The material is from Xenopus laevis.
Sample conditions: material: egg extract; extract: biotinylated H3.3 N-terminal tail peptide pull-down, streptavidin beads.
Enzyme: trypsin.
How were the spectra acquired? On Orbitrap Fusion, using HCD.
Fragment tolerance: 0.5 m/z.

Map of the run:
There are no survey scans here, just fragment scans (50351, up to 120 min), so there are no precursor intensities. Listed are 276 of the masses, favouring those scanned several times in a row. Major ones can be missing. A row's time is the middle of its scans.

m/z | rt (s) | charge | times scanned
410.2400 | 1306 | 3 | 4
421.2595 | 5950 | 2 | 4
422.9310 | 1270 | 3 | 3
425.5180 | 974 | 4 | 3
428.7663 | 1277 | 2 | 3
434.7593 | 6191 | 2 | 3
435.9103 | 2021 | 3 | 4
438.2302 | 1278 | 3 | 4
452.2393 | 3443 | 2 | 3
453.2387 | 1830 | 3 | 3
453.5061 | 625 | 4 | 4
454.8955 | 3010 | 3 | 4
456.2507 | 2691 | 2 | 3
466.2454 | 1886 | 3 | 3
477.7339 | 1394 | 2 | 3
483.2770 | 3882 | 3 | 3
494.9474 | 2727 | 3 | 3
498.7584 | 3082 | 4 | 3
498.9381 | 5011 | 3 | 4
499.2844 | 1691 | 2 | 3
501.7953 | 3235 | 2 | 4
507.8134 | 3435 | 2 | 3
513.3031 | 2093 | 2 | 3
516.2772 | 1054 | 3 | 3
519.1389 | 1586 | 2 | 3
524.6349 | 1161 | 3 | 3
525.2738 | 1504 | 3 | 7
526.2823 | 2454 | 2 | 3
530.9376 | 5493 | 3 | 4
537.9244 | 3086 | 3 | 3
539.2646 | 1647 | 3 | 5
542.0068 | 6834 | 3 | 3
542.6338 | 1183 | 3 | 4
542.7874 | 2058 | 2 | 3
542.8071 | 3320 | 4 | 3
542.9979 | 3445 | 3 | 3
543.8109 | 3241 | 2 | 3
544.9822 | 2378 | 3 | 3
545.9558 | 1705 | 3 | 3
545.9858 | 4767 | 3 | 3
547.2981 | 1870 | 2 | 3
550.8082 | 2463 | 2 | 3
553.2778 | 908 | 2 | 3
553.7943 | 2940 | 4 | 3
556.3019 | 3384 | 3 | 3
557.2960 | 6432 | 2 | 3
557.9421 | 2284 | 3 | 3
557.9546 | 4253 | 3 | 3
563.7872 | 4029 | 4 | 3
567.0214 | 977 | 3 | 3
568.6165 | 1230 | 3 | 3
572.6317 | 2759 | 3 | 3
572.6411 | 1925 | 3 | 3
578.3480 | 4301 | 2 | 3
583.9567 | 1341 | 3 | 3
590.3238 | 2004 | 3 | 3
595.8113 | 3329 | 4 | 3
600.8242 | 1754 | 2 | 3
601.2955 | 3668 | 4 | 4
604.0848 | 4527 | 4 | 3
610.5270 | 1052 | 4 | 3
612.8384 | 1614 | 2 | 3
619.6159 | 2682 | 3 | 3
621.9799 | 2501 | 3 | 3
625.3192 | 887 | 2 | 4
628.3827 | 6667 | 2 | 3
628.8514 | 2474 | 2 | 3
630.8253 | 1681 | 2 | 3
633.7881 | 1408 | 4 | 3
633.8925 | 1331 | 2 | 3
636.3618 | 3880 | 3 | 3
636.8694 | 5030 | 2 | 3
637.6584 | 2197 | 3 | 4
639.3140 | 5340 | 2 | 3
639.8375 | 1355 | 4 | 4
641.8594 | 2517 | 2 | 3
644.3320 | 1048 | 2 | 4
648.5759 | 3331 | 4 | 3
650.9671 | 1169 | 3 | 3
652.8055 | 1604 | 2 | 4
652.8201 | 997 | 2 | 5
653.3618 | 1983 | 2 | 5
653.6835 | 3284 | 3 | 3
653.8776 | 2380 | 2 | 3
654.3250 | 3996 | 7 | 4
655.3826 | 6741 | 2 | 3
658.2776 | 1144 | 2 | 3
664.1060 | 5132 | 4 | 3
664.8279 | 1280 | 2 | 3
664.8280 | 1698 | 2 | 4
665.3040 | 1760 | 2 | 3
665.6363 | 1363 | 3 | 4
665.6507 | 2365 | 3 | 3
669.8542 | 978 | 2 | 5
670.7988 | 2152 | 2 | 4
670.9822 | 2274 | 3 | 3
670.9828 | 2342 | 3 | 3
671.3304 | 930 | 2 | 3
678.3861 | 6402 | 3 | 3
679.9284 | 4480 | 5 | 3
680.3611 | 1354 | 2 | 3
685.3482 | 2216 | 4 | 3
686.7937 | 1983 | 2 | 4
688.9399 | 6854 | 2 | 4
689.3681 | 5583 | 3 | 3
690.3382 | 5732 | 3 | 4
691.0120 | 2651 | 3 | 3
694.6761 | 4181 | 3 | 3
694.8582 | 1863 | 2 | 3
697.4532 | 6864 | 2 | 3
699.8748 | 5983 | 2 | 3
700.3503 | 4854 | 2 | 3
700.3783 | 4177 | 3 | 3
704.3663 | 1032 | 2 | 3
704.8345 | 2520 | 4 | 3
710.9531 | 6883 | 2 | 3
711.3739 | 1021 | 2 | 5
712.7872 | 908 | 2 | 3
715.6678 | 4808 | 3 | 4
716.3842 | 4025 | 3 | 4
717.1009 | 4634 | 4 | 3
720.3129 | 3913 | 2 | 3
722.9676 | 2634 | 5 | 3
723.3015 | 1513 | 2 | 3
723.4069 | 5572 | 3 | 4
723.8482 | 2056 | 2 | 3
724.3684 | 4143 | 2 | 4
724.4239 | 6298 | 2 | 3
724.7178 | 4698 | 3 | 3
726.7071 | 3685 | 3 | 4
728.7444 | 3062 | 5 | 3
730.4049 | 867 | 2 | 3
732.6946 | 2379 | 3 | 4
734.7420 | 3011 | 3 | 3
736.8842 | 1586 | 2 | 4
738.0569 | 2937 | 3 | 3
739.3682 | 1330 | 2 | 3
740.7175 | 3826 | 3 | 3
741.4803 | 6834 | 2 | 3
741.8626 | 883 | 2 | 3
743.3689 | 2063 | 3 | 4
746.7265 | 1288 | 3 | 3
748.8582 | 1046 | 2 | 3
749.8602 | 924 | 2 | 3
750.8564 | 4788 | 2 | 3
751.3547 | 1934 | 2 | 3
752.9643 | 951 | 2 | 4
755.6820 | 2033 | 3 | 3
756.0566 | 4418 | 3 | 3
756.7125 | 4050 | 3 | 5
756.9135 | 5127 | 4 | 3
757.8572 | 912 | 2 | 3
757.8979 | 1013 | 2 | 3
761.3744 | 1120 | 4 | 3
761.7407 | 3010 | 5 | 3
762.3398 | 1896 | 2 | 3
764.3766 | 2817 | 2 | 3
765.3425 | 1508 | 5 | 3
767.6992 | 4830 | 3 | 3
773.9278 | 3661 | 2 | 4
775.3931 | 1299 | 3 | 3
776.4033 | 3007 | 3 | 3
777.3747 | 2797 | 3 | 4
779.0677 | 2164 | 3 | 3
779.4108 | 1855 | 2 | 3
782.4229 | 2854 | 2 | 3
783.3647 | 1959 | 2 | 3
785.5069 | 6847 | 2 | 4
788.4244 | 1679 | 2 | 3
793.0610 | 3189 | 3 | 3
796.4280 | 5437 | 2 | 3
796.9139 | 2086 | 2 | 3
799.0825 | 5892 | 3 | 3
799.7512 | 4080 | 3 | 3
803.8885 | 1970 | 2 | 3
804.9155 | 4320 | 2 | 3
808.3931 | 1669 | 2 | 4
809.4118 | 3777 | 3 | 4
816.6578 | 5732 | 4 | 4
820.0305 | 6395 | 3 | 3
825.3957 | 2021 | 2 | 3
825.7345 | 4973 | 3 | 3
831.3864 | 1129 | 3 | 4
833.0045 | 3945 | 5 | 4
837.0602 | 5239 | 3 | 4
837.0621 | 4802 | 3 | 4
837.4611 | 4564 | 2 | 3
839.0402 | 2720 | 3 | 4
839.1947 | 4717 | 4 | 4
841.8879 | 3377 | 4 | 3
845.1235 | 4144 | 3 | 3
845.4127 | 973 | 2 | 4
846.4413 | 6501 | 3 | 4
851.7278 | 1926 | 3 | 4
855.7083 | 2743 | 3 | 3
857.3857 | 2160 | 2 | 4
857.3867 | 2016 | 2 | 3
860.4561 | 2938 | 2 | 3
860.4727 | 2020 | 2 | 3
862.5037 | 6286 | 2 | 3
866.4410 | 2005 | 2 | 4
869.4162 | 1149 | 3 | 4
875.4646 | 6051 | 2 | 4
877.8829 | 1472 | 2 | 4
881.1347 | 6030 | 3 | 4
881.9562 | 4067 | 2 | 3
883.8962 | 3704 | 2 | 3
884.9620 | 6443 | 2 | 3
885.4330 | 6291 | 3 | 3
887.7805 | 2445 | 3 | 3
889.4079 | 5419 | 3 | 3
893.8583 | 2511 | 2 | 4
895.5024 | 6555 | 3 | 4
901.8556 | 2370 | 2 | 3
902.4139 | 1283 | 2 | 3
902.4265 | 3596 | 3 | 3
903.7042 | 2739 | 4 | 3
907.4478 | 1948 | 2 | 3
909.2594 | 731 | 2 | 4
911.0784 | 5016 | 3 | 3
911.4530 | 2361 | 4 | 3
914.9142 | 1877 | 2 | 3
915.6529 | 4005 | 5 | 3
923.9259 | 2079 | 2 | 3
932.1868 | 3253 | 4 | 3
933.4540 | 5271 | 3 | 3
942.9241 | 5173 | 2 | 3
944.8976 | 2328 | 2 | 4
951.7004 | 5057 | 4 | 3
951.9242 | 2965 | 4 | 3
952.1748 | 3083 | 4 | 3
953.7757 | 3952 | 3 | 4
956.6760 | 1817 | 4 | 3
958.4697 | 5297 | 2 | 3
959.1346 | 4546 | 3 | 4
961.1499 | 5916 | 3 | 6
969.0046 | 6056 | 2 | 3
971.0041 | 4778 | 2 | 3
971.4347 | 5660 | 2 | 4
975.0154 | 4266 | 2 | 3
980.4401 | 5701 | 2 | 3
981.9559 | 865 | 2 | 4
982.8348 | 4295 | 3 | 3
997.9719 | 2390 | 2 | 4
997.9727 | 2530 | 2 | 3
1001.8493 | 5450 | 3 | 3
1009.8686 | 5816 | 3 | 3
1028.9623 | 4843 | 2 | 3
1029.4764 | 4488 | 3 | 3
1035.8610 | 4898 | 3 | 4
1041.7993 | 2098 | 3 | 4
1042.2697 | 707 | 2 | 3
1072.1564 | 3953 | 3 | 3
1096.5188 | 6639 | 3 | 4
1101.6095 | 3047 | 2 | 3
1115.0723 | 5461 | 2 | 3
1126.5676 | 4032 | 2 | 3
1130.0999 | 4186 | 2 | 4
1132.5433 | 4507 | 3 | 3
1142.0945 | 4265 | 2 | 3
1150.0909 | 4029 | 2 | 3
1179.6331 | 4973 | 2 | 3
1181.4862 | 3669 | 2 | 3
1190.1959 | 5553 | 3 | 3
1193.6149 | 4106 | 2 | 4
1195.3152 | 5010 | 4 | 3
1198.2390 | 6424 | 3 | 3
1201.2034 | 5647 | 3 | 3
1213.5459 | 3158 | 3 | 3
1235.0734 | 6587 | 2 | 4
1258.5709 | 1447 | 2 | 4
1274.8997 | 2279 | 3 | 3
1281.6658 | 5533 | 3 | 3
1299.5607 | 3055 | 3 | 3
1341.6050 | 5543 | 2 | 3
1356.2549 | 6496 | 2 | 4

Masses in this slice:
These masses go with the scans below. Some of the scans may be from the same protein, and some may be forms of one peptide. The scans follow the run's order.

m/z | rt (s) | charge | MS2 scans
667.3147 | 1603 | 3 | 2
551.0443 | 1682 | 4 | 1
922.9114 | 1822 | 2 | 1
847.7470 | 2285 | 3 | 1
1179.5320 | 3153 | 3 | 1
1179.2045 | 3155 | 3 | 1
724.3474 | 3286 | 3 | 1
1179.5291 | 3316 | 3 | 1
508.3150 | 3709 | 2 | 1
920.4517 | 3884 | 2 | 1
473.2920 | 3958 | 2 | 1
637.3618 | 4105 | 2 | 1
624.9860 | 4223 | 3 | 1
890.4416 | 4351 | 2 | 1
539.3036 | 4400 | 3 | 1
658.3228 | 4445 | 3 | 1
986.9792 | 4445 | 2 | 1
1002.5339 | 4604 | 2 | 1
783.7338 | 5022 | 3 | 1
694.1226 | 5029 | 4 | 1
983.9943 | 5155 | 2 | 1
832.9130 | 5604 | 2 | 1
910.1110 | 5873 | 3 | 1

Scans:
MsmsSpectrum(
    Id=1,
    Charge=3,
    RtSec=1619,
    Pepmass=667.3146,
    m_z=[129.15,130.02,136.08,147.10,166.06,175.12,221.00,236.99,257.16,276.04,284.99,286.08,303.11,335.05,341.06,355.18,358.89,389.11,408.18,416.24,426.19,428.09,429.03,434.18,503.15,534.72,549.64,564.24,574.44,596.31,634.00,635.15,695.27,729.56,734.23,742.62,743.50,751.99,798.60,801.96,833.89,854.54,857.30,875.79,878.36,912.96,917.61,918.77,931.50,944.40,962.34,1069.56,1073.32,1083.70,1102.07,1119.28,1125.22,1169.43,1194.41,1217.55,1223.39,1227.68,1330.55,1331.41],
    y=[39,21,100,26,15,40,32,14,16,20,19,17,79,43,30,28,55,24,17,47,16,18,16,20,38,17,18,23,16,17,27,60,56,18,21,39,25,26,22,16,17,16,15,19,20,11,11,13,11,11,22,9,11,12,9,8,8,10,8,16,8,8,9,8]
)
Fragment annotation: no assignments
Top candidate: no peptide assigned

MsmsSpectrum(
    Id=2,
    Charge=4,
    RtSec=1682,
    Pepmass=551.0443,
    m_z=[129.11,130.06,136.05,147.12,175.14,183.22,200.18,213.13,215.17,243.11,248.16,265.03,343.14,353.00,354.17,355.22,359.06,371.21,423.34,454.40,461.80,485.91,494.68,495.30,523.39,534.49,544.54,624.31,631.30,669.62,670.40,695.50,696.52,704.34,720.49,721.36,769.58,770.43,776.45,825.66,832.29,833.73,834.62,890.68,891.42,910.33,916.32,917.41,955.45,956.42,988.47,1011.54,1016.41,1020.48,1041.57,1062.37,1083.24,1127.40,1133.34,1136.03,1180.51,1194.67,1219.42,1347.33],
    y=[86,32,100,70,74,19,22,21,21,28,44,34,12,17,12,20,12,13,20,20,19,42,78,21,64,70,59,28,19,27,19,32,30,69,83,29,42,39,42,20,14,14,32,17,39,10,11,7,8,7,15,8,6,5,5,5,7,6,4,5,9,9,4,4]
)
Fragment annotation: no assignments
Top candidate: no reliable match

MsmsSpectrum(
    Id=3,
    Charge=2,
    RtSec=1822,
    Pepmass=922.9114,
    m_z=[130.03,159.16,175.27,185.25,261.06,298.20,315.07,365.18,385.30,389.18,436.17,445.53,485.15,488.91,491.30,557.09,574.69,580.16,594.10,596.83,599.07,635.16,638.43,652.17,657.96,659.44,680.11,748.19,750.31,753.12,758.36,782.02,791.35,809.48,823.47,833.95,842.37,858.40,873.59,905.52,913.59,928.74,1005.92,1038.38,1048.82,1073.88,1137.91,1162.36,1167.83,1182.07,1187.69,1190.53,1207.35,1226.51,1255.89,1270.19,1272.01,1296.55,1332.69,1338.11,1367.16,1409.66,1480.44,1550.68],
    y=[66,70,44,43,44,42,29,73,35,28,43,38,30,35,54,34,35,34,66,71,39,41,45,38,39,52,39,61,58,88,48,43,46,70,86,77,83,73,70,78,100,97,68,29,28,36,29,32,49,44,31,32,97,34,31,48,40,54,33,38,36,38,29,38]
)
Fragment annotation:
y3 +SMK 365.18
y4 +A 436.17
y7 +DMA 753.12
y10 +RYD 1187.69
y10^2+ 594.10
y13^2+ +QAE 758.36
b10 1207.35
b12 +MA 1409.66
b13 +A 1480.44
prec-H2O^2+ 913.59
Top candidate: LSEQAERYDDMAASMK (secure)

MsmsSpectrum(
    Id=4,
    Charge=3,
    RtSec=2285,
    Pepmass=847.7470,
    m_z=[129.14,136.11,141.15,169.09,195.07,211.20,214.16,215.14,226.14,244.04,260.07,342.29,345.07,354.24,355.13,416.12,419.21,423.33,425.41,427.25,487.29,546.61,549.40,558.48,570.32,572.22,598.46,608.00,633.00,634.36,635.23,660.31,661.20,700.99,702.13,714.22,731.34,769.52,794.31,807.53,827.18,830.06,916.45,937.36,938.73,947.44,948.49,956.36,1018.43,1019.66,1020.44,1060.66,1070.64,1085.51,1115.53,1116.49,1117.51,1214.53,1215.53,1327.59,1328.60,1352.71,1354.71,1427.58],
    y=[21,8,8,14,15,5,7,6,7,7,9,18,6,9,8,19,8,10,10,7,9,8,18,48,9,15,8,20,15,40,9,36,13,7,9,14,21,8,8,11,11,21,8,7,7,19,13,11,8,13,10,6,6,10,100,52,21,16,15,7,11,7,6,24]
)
Fragment annotation:
y6 660.31
y7 +A 731.34
y9 +SE 947.44
y10 +A 1018.43
y11 +P 1115.53
y11^2+ 558.48
y16^2+ 794.31
y21^2+ 1085.51
b3 +GDA 244.04
y1-H2O 129.14
b3-H2O 226.14
b9-H2O 937.36
a4 345.07
y12^2+ or b12^2+ 608.00
b14^2+ or y7-NH3 714.22
b12 or y12 1214.53
y6 isotope 661.20
y9 isotope 948.49
y11 isotope 1116.49
Top candidate: GDAEKPQQTSGDLVPASEAPSELSK (secure)

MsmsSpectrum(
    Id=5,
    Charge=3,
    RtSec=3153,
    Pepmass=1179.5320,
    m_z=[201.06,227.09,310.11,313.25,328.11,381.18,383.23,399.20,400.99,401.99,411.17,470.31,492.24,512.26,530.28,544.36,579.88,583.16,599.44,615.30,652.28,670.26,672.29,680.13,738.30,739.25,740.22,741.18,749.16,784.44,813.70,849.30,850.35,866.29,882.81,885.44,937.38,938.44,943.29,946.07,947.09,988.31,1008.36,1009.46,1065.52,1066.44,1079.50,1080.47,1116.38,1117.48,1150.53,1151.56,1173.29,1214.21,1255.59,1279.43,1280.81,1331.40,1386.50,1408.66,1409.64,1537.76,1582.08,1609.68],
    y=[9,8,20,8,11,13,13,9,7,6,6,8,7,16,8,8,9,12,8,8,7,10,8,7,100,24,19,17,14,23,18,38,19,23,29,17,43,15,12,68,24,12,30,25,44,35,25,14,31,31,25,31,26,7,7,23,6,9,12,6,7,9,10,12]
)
Fragment annotation:
y2 +YK 310.11
y3 +T 411.17
y4 +T 512.26
y6 +PE 738.30
y7 +Q 866.29
y8 +A 937.38
y9 +A 1008.36
y10 +A 1079.50
y11 +A 1150.53
y12 +E 1279.43
y13 +E 1408.66
y14 +E 1537.76
b2 +AE 201.06
b9 988.31
b10 +Q 1116.38
y7-NH3 849.30
b25-H2O^2+ 1255.59
prec-H2O^3+ 1173.29
y6 isotope 739.25
y7-NH3 isotope 850.35
y8 isotope 938.44
y10 isotope 1080.47
Top candidate: AEESNKAEEQPETAAEAAAAEEEAAAAQPETTYK picked at isotope +1 (probable)

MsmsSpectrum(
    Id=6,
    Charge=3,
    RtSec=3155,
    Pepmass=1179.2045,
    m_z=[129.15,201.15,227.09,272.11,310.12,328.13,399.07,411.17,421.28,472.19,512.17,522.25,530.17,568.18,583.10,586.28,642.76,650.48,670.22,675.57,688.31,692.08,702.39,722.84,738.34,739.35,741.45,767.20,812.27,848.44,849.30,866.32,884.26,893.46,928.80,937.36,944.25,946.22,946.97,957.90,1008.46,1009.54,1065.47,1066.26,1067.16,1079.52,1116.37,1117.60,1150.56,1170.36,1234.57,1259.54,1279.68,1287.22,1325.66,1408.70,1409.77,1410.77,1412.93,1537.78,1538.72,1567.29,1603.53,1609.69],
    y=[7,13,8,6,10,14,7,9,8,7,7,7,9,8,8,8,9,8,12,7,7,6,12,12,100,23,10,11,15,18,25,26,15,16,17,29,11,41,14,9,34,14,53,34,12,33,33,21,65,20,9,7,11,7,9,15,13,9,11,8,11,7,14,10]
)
Fragment annotation:
y2 +YK 310.12
y3 +T 411.17
y4 +T 512.17
y6 +PE 738.34
y7 +Q 866.32
y8 +A 937.36
y9 +A 1008.46
y10 +A 1079.52
y11 +A 1150.56
y12 +E 1279.68
y13 +E 1408.70
y14 +E 1537.78
y31^2+ 1603.53
b2 +AE 201.15
b10 1116.37
b17^2+ 893.46
b18^2+ +A 928.80
y1-H2O 129.15
y7-H2O 848.44
b4-H2O 399.07
b17-H2O^2+ 884.26
y6 isotope 739.35
y9 isotope 1009.54
y13 isotope 1409.77
Top candidate: AEESNKAEEQPETAAEAAAAEEEAAAAQPETTYK (secure)

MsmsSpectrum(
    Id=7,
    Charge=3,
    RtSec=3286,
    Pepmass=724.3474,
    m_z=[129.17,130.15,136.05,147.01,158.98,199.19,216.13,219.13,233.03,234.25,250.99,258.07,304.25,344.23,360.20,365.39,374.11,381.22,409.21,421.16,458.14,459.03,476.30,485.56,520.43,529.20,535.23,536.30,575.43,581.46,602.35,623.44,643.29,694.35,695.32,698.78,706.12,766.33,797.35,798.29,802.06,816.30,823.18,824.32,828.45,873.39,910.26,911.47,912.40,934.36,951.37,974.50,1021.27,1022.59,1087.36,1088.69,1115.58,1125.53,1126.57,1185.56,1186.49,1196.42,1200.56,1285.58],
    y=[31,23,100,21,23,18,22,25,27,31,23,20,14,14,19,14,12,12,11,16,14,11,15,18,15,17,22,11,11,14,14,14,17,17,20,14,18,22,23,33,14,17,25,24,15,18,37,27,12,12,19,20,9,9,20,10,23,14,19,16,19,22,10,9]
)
Fragment annotation:
y1 +K 147.01
y2 +S 234.25
y4 +EI 476.30
y5 +F 623.44
y6 +A 694.35
y7 +E 823.18
y8 +Q 951.37
y10 +AY 1185.56
b2 +QE 258.07
b4 +TV 458.14
b6 +AN 643.29
y1-H2O 129.17
y2-H2O 216.13
y8-NH3 934.36
b10-H2O^2+ 520.43
b5 or b10^2+ 529.20
immonium Y 136.05
Top candidate: QETVANSQQAYQEAFEISK (secure)

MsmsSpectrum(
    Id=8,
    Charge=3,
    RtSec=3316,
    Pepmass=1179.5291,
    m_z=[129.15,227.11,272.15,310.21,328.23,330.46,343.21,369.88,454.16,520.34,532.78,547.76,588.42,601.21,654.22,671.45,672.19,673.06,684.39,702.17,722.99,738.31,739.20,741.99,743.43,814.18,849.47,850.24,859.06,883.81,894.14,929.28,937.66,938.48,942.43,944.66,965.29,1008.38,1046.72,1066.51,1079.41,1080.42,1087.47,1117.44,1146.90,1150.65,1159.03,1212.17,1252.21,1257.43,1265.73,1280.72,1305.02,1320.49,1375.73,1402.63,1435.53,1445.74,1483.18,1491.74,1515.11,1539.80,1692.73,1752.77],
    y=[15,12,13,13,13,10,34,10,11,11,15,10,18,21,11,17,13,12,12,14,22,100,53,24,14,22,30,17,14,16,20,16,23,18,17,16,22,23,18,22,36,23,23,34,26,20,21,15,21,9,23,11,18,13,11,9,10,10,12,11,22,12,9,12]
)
Relative to scan 6, the neutral mass is about 0.97 Da heavier. Recurring here: scan 6's b18^2+, y2, y6, y8, y9, y10 and y11.
Fragment annotation:
y2 +YK 310.21
y6 738.31
y6^2+ 369.88
y8 +AQ 937.66
y9 +A 1008.38
y10 +A 1079.41
y11 +A 1150.65
b6^2+ 330.46
b10 1117.44
b12^2+ +PE 672.19
b13^2+ +T 722.99
b17^2+ 894.14
b18^2+ +A 929.28
b19^2+ +A 965.29
y1-H2O 129.15
b16-H2O^2+ or y7-NH3 849.47
y6 isotope 739.20
y8 isotope 938.48
y10 isotope 1080.42
Top candidate: AEESNKAEEQ[Deamidated]PETAAEAAAAEEEAAAAQPETTYK (uncertain); AEESN[Deamidated]KAEEQPETAAEAAAAEEEAAAAQPETTYK (outside chance)

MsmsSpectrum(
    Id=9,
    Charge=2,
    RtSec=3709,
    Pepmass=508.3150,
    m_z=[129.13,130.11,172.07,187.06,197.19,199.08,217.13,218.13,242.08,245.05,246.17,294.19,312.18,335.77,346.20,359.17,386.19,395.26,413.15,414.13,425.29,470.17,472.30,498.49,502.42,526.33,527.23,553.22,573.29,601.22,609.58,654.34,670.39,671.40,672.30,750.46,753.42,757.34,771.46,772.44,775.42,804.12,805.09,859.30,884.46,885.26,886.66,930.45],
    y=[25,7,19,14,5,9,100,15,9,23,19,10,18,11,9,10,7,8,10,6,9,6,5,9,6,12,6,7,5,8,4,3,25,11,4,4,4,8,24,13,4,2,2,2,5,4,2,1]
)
Fragment annotation:
y2 +KV 246.17
y3 +I 359.17
y4 +I 472.30
y5 +T 573.29
y6 +P 670.39
y6^2+ 335.77
y7 +T 771.46
y7^2+ 386.19
y8 +I 884.46
b2 +MI 245.05
b3 +T 346.20
a2 217.13
y6 isotope 671.40
y7 isotope 772.44
y8 isotope 885.26
Top candidate: MITPTIIKV (secure)

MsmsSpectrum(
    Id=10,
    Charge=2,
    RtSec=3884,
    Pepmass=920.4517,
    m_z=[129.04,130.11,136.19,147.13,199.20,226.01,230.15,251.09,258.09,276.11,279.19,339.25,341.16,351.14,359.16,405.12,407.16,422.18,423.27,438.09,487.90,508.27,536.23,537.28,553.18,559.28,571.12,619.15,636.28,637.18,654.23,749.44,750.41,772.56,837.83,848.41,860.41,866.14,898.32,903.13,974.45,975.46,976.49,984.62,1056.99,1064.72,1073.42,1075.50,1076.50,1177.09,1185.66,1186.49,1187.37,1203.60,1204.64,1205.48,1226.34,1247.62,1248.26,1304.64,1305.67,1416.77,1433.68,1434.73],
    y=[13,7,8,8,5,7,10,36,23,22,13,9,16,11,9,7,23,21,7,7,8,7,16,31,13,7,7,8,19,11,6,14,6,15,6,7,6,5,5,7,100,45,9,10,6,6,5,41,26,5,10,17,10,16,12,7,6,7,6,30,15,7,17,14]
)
Fragment annotation:
y1 +K 147.13
y3 +GF 351.14
y4 +A 422.18
y5 +D 537.28
y6 +V 636.28
y7 +L 749.44
y9 +PQ 974.45
y9^2+ 487.90
y10 +T 1075.50
y11 +Q 1203.60
y12 +T 1304.64
y13 +E 1433.68
b2 +MF 279.19
b3 +Q 407.16
b4 +E 536.23
y1-H2O 129.04
y2-H2O 276.11
y4-NH3 405.12
y8-NH3 860.41
y11-H2O 1185.66
y13-NH3 1416.77
y14-H2O^2+ 772.56
b5-H2O 619.15
b7-H2O 848.41
b9-H2O 1073.42
b10-H2O 1186.49
a2 251.09
a4 508.27
y4 isotope 423.27
y7 isotope 750.41
y9 isotope 975.46
y10 isotope 1076.50
b10-H2O isotope 1187.37
y11 isotope 1204.64
y12 isotope 1305.67
y13 isotope 1434.73
Top candidate: MFQETQTPQLVDAGFK (secure)

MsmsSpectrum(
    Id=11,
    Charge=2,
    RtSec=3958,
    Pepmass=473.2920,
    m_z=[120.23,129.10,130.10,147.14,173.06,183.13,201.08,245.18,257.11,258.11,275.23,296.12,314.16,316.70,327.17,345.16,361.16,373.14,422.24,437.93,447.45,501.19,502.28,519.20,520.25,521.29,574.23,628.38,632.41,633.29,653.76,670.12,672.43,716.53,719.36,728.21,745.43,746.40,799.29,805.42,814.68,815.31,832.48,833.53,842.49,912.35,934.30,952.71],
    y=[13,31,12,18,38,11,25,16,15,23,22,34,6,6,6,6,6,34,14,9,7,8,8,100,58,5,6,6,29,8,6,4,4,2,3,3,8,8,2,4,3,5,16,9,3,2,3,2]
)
Fragment annotation:
y1 +K 147.14
y2 +Q 275.23
y3 +F 422.24
y4 +P 519.20
y5 +L 632.41
y5^2+ 316.70
y6 +L 745.43
y6^2+ 373.14
y7 +S 832.48
b2 +LS 201.08
b3 +L 314.16
y1-H2O 129.10
y2-H2O 257.11
y2-NH3 258.11
b2-H2O 183.13
b3-H2O 296.12
a2 173.06
immonium F 120.23
y5 isotope 633.29
y7 isotope 833.53
Top candidate: LSLLPFQK (secure)

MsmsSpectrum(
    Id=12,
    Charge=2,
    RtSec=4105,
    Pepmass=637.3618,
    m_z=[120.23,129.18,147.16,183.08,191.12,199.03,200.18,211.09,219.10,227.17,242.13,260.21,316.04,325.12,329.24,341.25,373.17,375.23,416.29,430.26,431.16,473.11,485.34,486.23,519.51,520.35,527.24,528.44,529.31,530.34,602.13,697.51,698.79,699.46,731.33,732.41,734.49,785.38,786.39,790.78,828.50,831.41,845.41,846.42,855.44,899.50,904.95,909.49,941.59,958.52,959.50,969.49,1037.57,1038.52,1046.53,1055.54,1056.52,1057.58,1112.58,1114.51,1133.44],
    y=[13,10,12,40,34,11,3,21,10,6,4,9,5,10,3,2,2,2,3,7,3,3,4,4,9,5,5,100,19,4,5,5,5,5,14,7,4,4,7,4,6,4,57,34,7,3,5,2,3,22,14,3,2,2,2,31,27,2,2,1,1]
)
Fragment annotation:
y1 +K 147.16
y2 +L 260.21
y3 +I 373.17
y4 +G 430.26
y5 +V 529.31
y7 +SD 731.33
y8 +N 845.41
y9 +L 958.52
y10 +P 1055.54
y10^2+ 528.44
b2 +AF 219.10
b3 +P 316.04
y1-H2O 129.18
y2-H2O 242.13
y8-NH3 828.50
y9-NH3 941.59
y10-H2O 1037.57
y10-NH3 1038.52
y10-H2O^2+ 519.51
a2 191.12
immonium F 120.23
y4 isotope 431.16
y5 isotope 530.34
y7 isotope 732.41
y8 isotope 846.42
y9 isotope 959.50
Top candidate: AFPLNSDVGILK (secure)

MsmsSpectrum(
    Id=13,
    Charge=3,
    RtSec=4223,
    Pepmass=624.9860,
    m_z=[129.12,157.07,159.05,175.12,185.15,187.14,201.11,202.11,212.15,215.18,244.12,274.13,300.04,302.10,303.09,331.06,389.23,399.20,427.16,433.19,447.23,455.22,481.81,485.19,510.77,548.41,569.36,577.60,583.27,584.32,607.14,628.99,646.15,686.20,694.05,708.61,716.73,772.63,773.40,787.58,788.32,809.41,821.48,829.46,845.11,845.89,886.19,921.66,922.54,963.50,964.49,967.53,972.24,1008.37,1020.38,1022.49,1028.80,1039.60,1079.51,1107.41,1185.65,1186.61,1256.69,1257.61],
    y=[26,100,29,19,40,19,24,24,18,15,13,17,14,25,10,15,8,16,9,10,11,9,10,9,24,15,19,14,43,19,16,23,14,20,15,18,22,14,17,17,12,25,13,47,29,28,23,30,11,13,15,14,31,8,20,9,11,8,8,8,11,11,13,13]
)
Fragment annotation:
y3 +NQK 389.23
y5 +PP 583.27
y8 +ERV 967.53
y10 +FA 1185.65
y11 +A 1256.69
y11^2+ 628.99
y13^2+ +WM 787.58
y14^2+ +D 845.11
b2 +AI 185.15
b3 +D 300.04
b11^2+ 646.15
y1-H2O 129.12
y7-NH3 821.48
a2 157.07
immonium W 159.05
y5 isotope 584.32
y11 isotope 1257.61
Top candidate: AIDWMAFAERVPPNQK (secure)

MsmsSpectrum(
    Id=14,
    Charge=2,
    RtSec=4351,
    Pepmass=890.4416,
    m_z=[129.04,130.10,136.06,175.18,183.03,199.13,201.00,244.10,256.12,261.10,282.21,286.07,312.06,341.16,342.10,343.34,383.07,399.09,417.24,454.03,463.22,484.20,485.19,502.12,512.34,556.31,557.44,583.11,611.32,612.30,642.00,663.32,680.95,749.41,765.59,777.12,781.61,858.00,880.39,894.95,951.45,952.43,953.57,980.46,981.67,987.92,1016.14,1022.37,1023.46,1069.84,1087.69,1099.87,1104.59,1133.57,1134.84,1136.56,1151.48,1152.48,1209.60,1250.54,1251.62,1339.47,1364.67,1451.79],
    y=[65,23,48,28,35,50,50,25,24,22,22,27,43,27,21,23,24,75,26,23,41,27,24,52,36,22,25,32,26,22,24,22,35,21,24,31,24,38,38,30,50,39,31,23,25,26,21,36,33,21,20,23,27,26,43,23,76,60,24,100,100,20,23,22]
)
Fragment annotation:
y2 +NK 261.10
y4 +TT 463.22
y6 +SL 663.32
y8 +CN 880.39
y9 +A 951.45
y10 +A 1022.37
y11 +E 1151.48
y12 +V 1250.54
b2 +LS 201.00
b4 +ES 417.24
y1-H2O 129.04
y2-NH3 244.10
y11-H2O 1133.57
b2-H2O 183.03
b3-H2O 312.06
b4-H2O 399.09
b6-H2O 611.32
y9 isotope 952.43
y11 isotope 1152.48
Top candidate: LSESIVEAACNSLTTNK (secure)

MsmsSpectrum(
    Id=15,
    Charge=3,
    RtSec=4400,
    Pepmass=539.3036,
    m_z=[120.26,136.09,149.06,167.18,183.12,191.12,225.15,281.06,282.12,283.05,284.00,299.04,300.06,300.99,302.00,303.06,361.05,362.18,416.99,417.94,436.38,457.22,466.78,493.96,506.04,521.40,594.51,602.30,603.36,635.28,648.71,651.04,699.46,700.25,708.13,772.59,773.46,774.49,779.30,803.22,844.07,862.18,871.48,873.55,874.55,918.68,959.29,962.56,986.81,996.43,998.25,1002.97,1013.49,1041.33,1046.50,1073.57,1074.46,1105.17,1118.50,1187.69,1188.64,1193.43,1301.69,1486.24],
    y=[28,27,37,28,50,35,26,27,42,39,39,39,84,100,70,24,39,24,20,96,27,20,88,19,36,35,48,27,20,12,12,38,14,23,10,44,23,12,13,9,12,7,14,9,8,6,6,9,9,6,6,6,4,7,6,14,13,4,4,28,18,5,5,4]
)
Relative to scan 12, the neutral mass is about 342.18 Da heavier. Shifted by that mass: that scan's y2 to 602.30 (y4 here), y4 to 772.59 (y6 here), y5 to 871.48 (y7 here), y7 to 1073.57 (y9 here), y8 to 1187.69 (y10 here).
Fragment annotation:
y2 +WR 361.05
y4 +LK 602.30
y6 +GI 772.59
y7 +V 871.48
y7^2+ 436.38
y8 +D 986.81
y8^2+ 493.96
y9 +S 1073.57
y10 +N 1187.69
y10^2+ 594.51
y11^2+ +L 651.04
y12^2+ +P 699.46
y12^3+ 466.78
b10-H2O 996.43
a2 191.12
immonium F 120.26
y6 isotope 773.46
y10 isotope 1188.64
Top candidate: AFPLNSDVGILKWR (secure)

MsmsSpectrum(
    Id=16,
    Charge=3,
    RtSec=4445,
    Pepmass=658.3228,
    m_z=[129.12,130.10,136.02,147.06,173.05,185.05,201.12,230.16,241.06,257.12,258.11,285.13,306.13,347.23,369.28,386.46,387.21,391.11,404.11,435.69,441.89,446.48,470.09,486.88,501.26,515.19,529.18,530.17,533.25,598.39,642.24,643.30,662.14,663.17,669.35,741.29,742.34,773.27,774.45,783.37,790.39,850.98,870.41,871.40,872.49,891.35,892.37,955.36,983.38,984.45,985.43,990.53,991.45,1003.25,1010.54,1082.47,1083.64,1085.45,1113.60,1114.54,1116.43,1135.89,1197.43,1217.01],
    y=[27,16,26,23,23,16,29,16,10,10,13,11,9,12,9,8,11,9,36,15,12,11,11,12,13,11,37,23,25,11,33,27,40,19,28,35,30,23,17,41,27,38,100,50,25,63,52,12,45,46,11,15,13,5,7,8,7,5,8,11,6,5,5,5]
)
Fragment annotation:
y1 +K 147.06
y3 +AE 347.23
y4 +G 404.11
y5 +E 533.25
y6 +E 662.14
y7 +Q 790.39
y8 +T 891.35
y8^2+ 446.48
y9 +V 990.53
b4 529.18
b5 +I 642.24
b6 +V 741.29
b7 +E 870.41
b7^2+ 435.69
b8 +I 983.38
b9 +V 1082.47
y1-H2O 129.12
y2-H2O 258.11
y5-H2O 515.19
y7-NH3 773.27
y9-H2O^2+ 486.88
y10-H2O 1085.45
y6 isotope 663.17
b7 isotope 871.40
b9 isotope 1083.64
Top candidate: DEFHIVEIVTQEEGAEK (secure)

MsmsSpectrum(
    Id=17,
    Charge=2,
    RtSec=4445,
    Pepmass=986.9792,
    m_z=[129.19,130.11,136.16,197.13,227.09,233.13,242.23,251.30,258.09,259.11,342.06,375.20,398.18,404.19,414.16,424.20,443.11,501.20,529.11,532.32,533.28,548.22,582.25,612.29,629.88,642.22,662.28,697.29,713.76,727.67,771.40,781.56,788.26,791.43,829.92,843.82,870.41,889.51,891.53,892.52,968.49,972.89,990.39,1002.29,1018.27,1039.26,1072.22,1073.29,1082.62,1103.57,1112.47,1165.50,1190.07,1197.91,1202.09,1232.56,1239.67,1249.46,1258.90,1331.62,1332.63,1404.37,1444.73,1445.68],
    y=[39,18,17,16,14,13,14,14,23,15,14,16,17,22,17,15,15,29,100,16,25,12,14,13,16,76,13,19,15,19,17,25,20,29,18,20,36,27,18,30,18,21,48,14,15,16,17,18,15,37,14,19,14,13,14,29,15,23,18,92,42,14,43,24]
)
The same neutral mass as scan 16, in a different charge state and at about the same time. Recurring here: scan 16's b4, b5, b7, b9, y4, y5, y6 and y9.
Fragment annotation:
y4 404.19
y5 +E 533.28
y6 +E 662.28
y9 +VTQ 990.39
y10 +I 1103.57
y11 +E 1232.56
y12 +V 1331.62
y13 +I 1444.73
y14^2+ +H 791.43
b4 529.11
b5 +I 642.22
b7 +VE 870.41
b9 +IV 1082.62
y1-H2O 129.19
y2-H2O 258.09
b2-H2O 227.09
b10-H2O 1165.50
a4 501.20
y12 isotope 1332.63
y13 isotope 1445.68
Top candidate: DEFHIVEIVTQEEGAEK (secure)

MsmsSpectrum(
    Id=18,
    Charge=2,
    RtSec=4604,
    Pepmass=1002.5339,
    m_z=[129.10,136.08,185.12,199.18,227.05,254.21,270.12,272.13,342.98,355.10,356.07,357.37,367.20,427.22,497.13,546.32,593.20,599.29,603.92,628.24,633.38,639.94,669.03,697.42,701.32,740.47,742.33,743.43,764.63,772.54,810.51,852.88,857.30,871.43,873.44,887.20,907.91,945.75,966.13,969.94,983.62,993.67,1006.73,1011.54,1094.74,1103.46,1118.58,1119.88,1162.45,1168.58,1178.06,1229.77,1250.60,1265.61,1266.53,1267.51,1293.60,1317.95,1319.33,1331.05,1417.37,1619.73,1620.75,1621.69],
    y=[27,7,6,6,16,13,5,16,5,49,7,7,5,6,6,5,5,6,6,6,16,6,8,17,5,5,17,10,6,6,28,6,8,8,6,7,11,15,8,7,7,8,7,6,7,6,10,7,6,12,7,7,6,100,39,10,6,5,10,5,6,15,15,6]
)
Fragment annotation:
y5 742.33
y6 +D 857.30
y9 +PTI 1168.58
y10 +P 1265.61
y10^2+ 633.38
y11^2+ +K 697.42
y13 +PE 1619.73
y13^2+ 810.51
b2 +LA 185.12
b3 +S 272.13
b3-H2O 254.21
b4-H2O 367.20
b6-H2O 593.20
a4 357.37
prec-H2O^2+ 993.67
immonium Y 136.08
y5 isotope 743.43
y10 isotope 1266.53
y13 isotope 1620.75
Top candidate: LASLPEKPPTIDWAFYR (secure)

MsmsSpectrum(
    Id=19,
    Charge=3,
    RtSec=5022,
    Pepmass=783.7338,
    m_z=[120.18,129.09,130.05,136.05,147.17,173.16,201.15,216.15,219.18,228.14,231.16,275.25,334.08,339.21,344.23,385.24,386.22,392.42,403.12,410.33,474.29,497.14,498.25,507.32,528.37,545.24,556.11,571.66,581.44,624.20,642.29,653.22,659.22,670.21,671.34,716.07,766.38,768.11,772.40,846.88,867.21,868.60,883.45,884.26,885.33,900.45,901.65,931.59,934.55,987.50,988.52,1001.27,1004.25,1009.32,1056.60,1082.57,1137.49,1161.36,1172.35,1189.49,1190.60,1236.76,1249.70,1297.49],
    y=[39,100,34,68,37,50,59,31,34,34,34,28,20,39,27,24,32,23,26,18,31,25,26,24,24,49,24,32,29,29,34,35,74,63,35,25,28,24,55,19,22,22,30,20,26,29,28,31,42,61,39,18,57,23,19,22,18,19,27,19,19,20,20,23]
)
Fragment annotation:
y1 +K 147.17
y2 +Q 275.25
y3 +Q 403.12
y4 +A 474.29
y5 +A 545.24
y6 +N 659.22
y7 +L 772.40
y8 +Q 900.45
y9 +S 987.50
y11 +CV 1189.49
b2 +QV 228.14
b7 670.21
b8^2+ +L 392.42
y1-H2O 129.09
y3-H2O 385.24
b4-NH3 410.33
b5-NH3 497.14
b8-NH3 766.38
immonium F 120.18
b7 isotope 671.34
y9 isotope 988.52
Top candidate: QVQASGVLFTECVSQLNAAQQK (secure)

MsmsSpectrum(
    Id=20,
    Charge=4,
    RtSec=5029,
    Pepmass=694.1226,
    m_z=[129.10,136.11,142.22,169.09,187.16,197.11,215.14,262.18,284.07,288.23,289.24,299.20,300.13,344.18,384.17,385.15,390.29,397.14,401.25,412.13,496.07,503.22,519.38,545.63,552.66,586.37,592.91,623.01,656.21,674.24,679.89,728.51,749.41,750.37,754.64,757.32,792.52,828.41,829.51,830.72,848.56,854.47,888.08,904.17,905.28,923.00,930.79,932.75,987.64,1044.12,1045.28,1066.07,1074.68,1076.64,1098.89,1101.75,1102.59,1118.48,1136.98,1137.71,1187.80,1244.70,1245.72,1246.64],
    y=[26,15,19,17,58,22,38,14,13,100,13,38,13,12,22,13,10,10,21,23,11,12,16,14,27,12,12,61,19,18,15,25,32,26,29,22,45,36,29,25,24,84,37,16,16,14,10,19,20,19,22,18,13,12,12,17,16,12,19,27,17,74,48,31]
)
Fragment annotation:
y2 +DK 262.18
y3 +K 390.29
y4 +L 503.22
y6 +FV 749.41
y7 +V 848.56
y9 +DI 1076.64
y11 +PA 1244.70
y11^2+ 623.01
y12^2+ +I 679.89
y15^2+ +PSN 828.41
y15^3+ 552.66
b2 +IT 215.14
b10 1118.48
y1-H2O 129.10
b2-H2O 197.11
b3-H2O 344.18
a2 187.16
y11 isotope 1245.72
Top candidate: ITFPKEGDETPSNIPADIVFVLKDK (secure)

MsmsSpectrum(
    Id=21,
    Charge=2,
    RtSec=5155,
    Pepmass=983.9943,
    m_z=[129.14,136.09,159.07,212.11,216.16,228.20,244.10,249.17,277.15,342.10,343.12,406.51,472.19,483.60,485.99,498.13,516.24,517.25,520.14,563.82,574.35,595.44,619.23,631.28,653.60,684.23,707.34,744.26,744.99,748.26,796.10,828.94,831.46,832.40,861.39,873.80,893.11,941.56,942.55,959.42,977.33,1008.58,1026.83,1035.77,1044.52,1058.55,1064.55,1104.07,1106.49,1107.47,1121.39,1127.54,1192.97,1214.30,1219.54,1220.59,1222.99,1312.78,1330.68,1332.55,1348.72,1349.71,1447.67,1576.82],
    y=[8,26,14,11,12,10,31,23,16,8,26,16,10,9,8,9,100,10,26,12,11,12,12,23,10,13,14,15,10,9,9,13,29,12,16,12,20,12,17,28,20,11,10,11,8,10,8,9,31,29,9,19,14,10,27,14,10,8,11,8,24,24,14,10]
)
Fragment annotation:
y5 516.24
y6 +D 631.28
y7 +I 744.26
y8 +S 831.46
y9 +Q 959.42
y10 +F 1106.49
y11 +L 1219.54
y12 +E 1348.72
y13 +V 1447.67
y14 +E 1576.82
b2 +YL 277.15
b4 +NE 520.14
b5 +V 619.23
b6 +E 748.26
b7 +L 861.39
b8 +F 1008.58
y1-H2O 129.14
y2-H2O 216.16
a2 249.17
y5 isotope 517.25
y8 isotope 832.40
y11 isotope 1220.59
y12 isotope 1349.71
Top candidate: YLNEVELFQSIDPNASK (secure)

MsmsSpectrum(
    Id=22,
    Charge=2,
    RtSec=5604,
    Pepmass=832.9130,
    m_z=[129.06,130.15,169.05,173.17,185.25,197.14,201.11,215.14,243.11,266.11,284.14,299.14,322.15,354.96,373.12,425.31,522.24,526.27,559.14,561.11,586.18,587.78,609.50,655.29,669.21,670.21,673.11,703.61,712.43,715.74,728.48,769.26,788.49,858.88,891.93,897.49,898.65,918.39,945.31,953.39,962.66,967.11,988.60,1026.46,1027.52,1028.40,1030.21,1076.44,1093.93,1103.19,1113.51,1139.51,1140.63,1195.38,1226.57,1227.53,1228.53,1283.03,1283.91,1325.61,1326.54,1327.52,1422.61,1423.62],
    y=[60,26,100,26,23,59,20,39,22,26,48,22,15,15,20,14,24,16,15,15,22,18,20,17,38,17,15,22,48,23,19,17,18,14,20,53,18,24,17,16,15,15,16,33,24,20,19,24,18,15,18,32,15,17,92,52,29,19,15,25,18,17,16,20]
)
Fragment annotation:
y5 522.24
y6 +F 669.21
y9 +EEV 1026.46
y10 +L 1139.51
y11 +S 1226.57
y12 +V 1325.61
y13 +P 1422.61
b2 +EL 243.11
b5 +PVS 526.27
y1-H2O 129.06
b3-H2O 322.15
a2 215.14
y8 or b8 897.49
y6 isotope 670.21
y9 isotope 1027.52
y10 isotope 1140.63
y11 isotope 1227.53
y12 isotope 1326.54
Top candidate: ELPVSLEEVFNGCTK (secure)

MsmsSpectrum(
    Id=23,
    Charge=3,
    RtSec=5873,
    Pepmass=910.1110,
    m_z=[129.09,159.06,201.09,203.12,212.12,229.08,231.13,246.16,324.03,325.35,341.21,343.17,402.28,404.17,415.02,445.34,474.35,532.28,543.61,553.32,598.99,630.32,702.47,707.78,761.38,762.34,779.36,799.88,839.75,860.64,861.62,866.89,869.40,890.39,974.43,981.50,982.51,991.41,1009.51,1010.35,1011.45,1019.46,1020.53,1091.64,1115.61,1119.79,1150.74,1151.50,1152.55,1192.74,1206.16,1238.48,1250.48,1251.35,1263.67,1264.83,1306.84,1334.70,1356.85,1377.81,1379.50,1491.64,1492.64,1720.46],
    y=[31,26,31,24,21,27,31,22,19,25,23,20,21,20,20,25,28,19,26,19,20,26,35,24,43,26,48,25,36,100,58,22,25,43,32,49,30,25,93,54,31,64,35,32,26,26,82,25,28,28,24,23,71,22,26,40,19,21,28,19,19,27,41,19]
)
Fragment annotation:
y2 +AR 246.16
y6 630.32
y7 +M 761.38
y8 +E 890.39
y9 +E 1019.46
y10 +M 1150.74
y11 +L 1263.67
y13 +GG 1377.81
y15 +GG 1491.64
y17^2+ +PM 860.64
b2 +TE 231.13
b4 +PS 415.02
b10 1009.51
y2-NH3 229.08
y3-H2O 341.21
b5-H2O 553.32
b10-H2O 991.41
a2 203.12
a10 981.50
y7 isotope 762.34
b10 isotope 1010.35
y9 isotope 1020.53
Top candidate: TEPSRGNGPLPMGGGGLMEEMSALLAR (secure)

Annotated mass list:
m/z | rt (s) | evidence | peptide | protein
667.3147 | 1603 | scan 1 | no label | -
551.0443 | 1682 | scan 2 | no label | -
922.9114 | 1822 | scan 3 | LSEQAERYDDMAASMK | ywhab-b (or a close relative)
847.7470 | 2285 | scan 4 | GDAEKPQQTSGDLVPASEAPSELSK | Ankyrin repeat domain-containing protein 17 (A0A1L8HVD9)
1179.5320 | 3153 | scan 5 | AEESNKAEEQPETAAEAAAAEEEAAAAQPETTYK picked at isotope +1 | Enoyl reductase (ER) domain-containing protein (A0A974BXQ3)
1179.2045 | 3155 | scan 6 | AEESNKAEEQPETAAEAAAAEEEAAAAQPETTYK | Enoyl reductase (ER) domain-containing protein (A0A974BXQ3)
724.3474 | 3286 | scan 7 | QETVANSQQAYQEAFEISK | ywhab-b
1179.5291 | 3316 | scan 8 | AEESNKAEEQ[Deamidated]PETAAEAAAAEEEAAAAQPETTYK (site uncertain) | Enoyl reductase (ER) domain-containing protein (A0A974BXQ3)
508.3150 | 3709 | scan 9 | MITPTIIKV | gamt-b
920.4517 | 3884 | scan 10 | MFQETQTPQLVDAGFK | gamt-b
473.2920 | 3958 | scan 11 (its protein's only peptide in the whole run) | LSLLPFQK | ntf2 (rests on one peptide)
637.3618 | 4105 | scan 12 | AFPLNSDVGILK | Coatomer subunit delta (A0A974HCE7)
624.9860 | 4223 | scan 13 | AIDWMAFAERVPPNQK | atp5pd.L
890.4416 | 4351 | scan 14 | LSESIVEAACNSLTTNK | Ankyrin repeat domain-containing protein 17 (A0A1L8HVD9)
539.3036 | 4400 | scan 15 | AFPLNSDVGILKWR | Coatomer subunit delta (A0A974HCE7)
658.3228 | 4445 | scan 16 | DEFHIVEIVTQEEGAEK | npm2.L
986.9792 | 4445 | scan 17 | DEFHIVEIVTQEEGAEK | npm2.L
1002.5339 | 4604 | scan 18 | LASLPEKPPTIDWAFYR | atp5pd.L
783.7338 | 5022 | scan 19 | QVQASGVLFTECVSQLNAAQQK | kap beta 3
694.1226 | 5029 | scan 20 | ITFPKEGDETPSNIPADIVFVLKDK | J domain-containing protein (A0A974DFX5)
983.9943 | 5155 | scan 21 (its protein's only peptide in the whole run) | YLNEVELFQSIDPNASK | Prostaglandin E synthase 3 (A0A974DPH8) (rests on one peptide)
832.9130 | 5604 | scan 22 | ELPVSLEEVFNGCTK | J domain-containing protein (A0A974DFX5)
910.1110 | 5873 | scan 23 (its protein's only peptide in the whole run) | TEPSRGNGPLPMGGGGLMEEMSALLAR | enah.S (rests on one peptide)

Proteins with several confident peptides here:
- Scans 3 and 7: 2 peptides of 14-3-3 protein beta/alpha-B (ywhab-b, Q8AVQ3). These scans cover residues 12-27 and 139-157 of its 244 residues. 1 of the peptides could also come from a close relative.
- Scans 4 and 14: 2 peptides of Ankyrin repeat domain-containing protein 17 (LOC108711102, A0A1L8HVD9). These scans cover residues 28-52 and 1668-1684 of its 2594 residues.
- Scans 9 and 10: 2 peptides of Guanidinoacetate N-methyltransferase B (gamt-b, Q5HZ68). These scans cover residues 185-200 and 225-233 of its 233 residues.
- Scans 12 and 15: 2 peptides of Coatomer subunit delta (XELAEV_18035401mg, A0A974HCE7). These scans cover residues 355-368 of its 514 residues.
- Scans 13 and 18: 2 peptides of ATP synthase subunit d, mitochondrial (atp5pd.L, Q6IRP7). These scans cover residues 10-25 and 42-58 of its 161 residues.
- Scans 20 and 22: 2 peptides of J domain-containing protein (XELAEV_18018953mg, A0A974DFX5). These scans cover residues 174-188 and 225-249 of its 347 residues.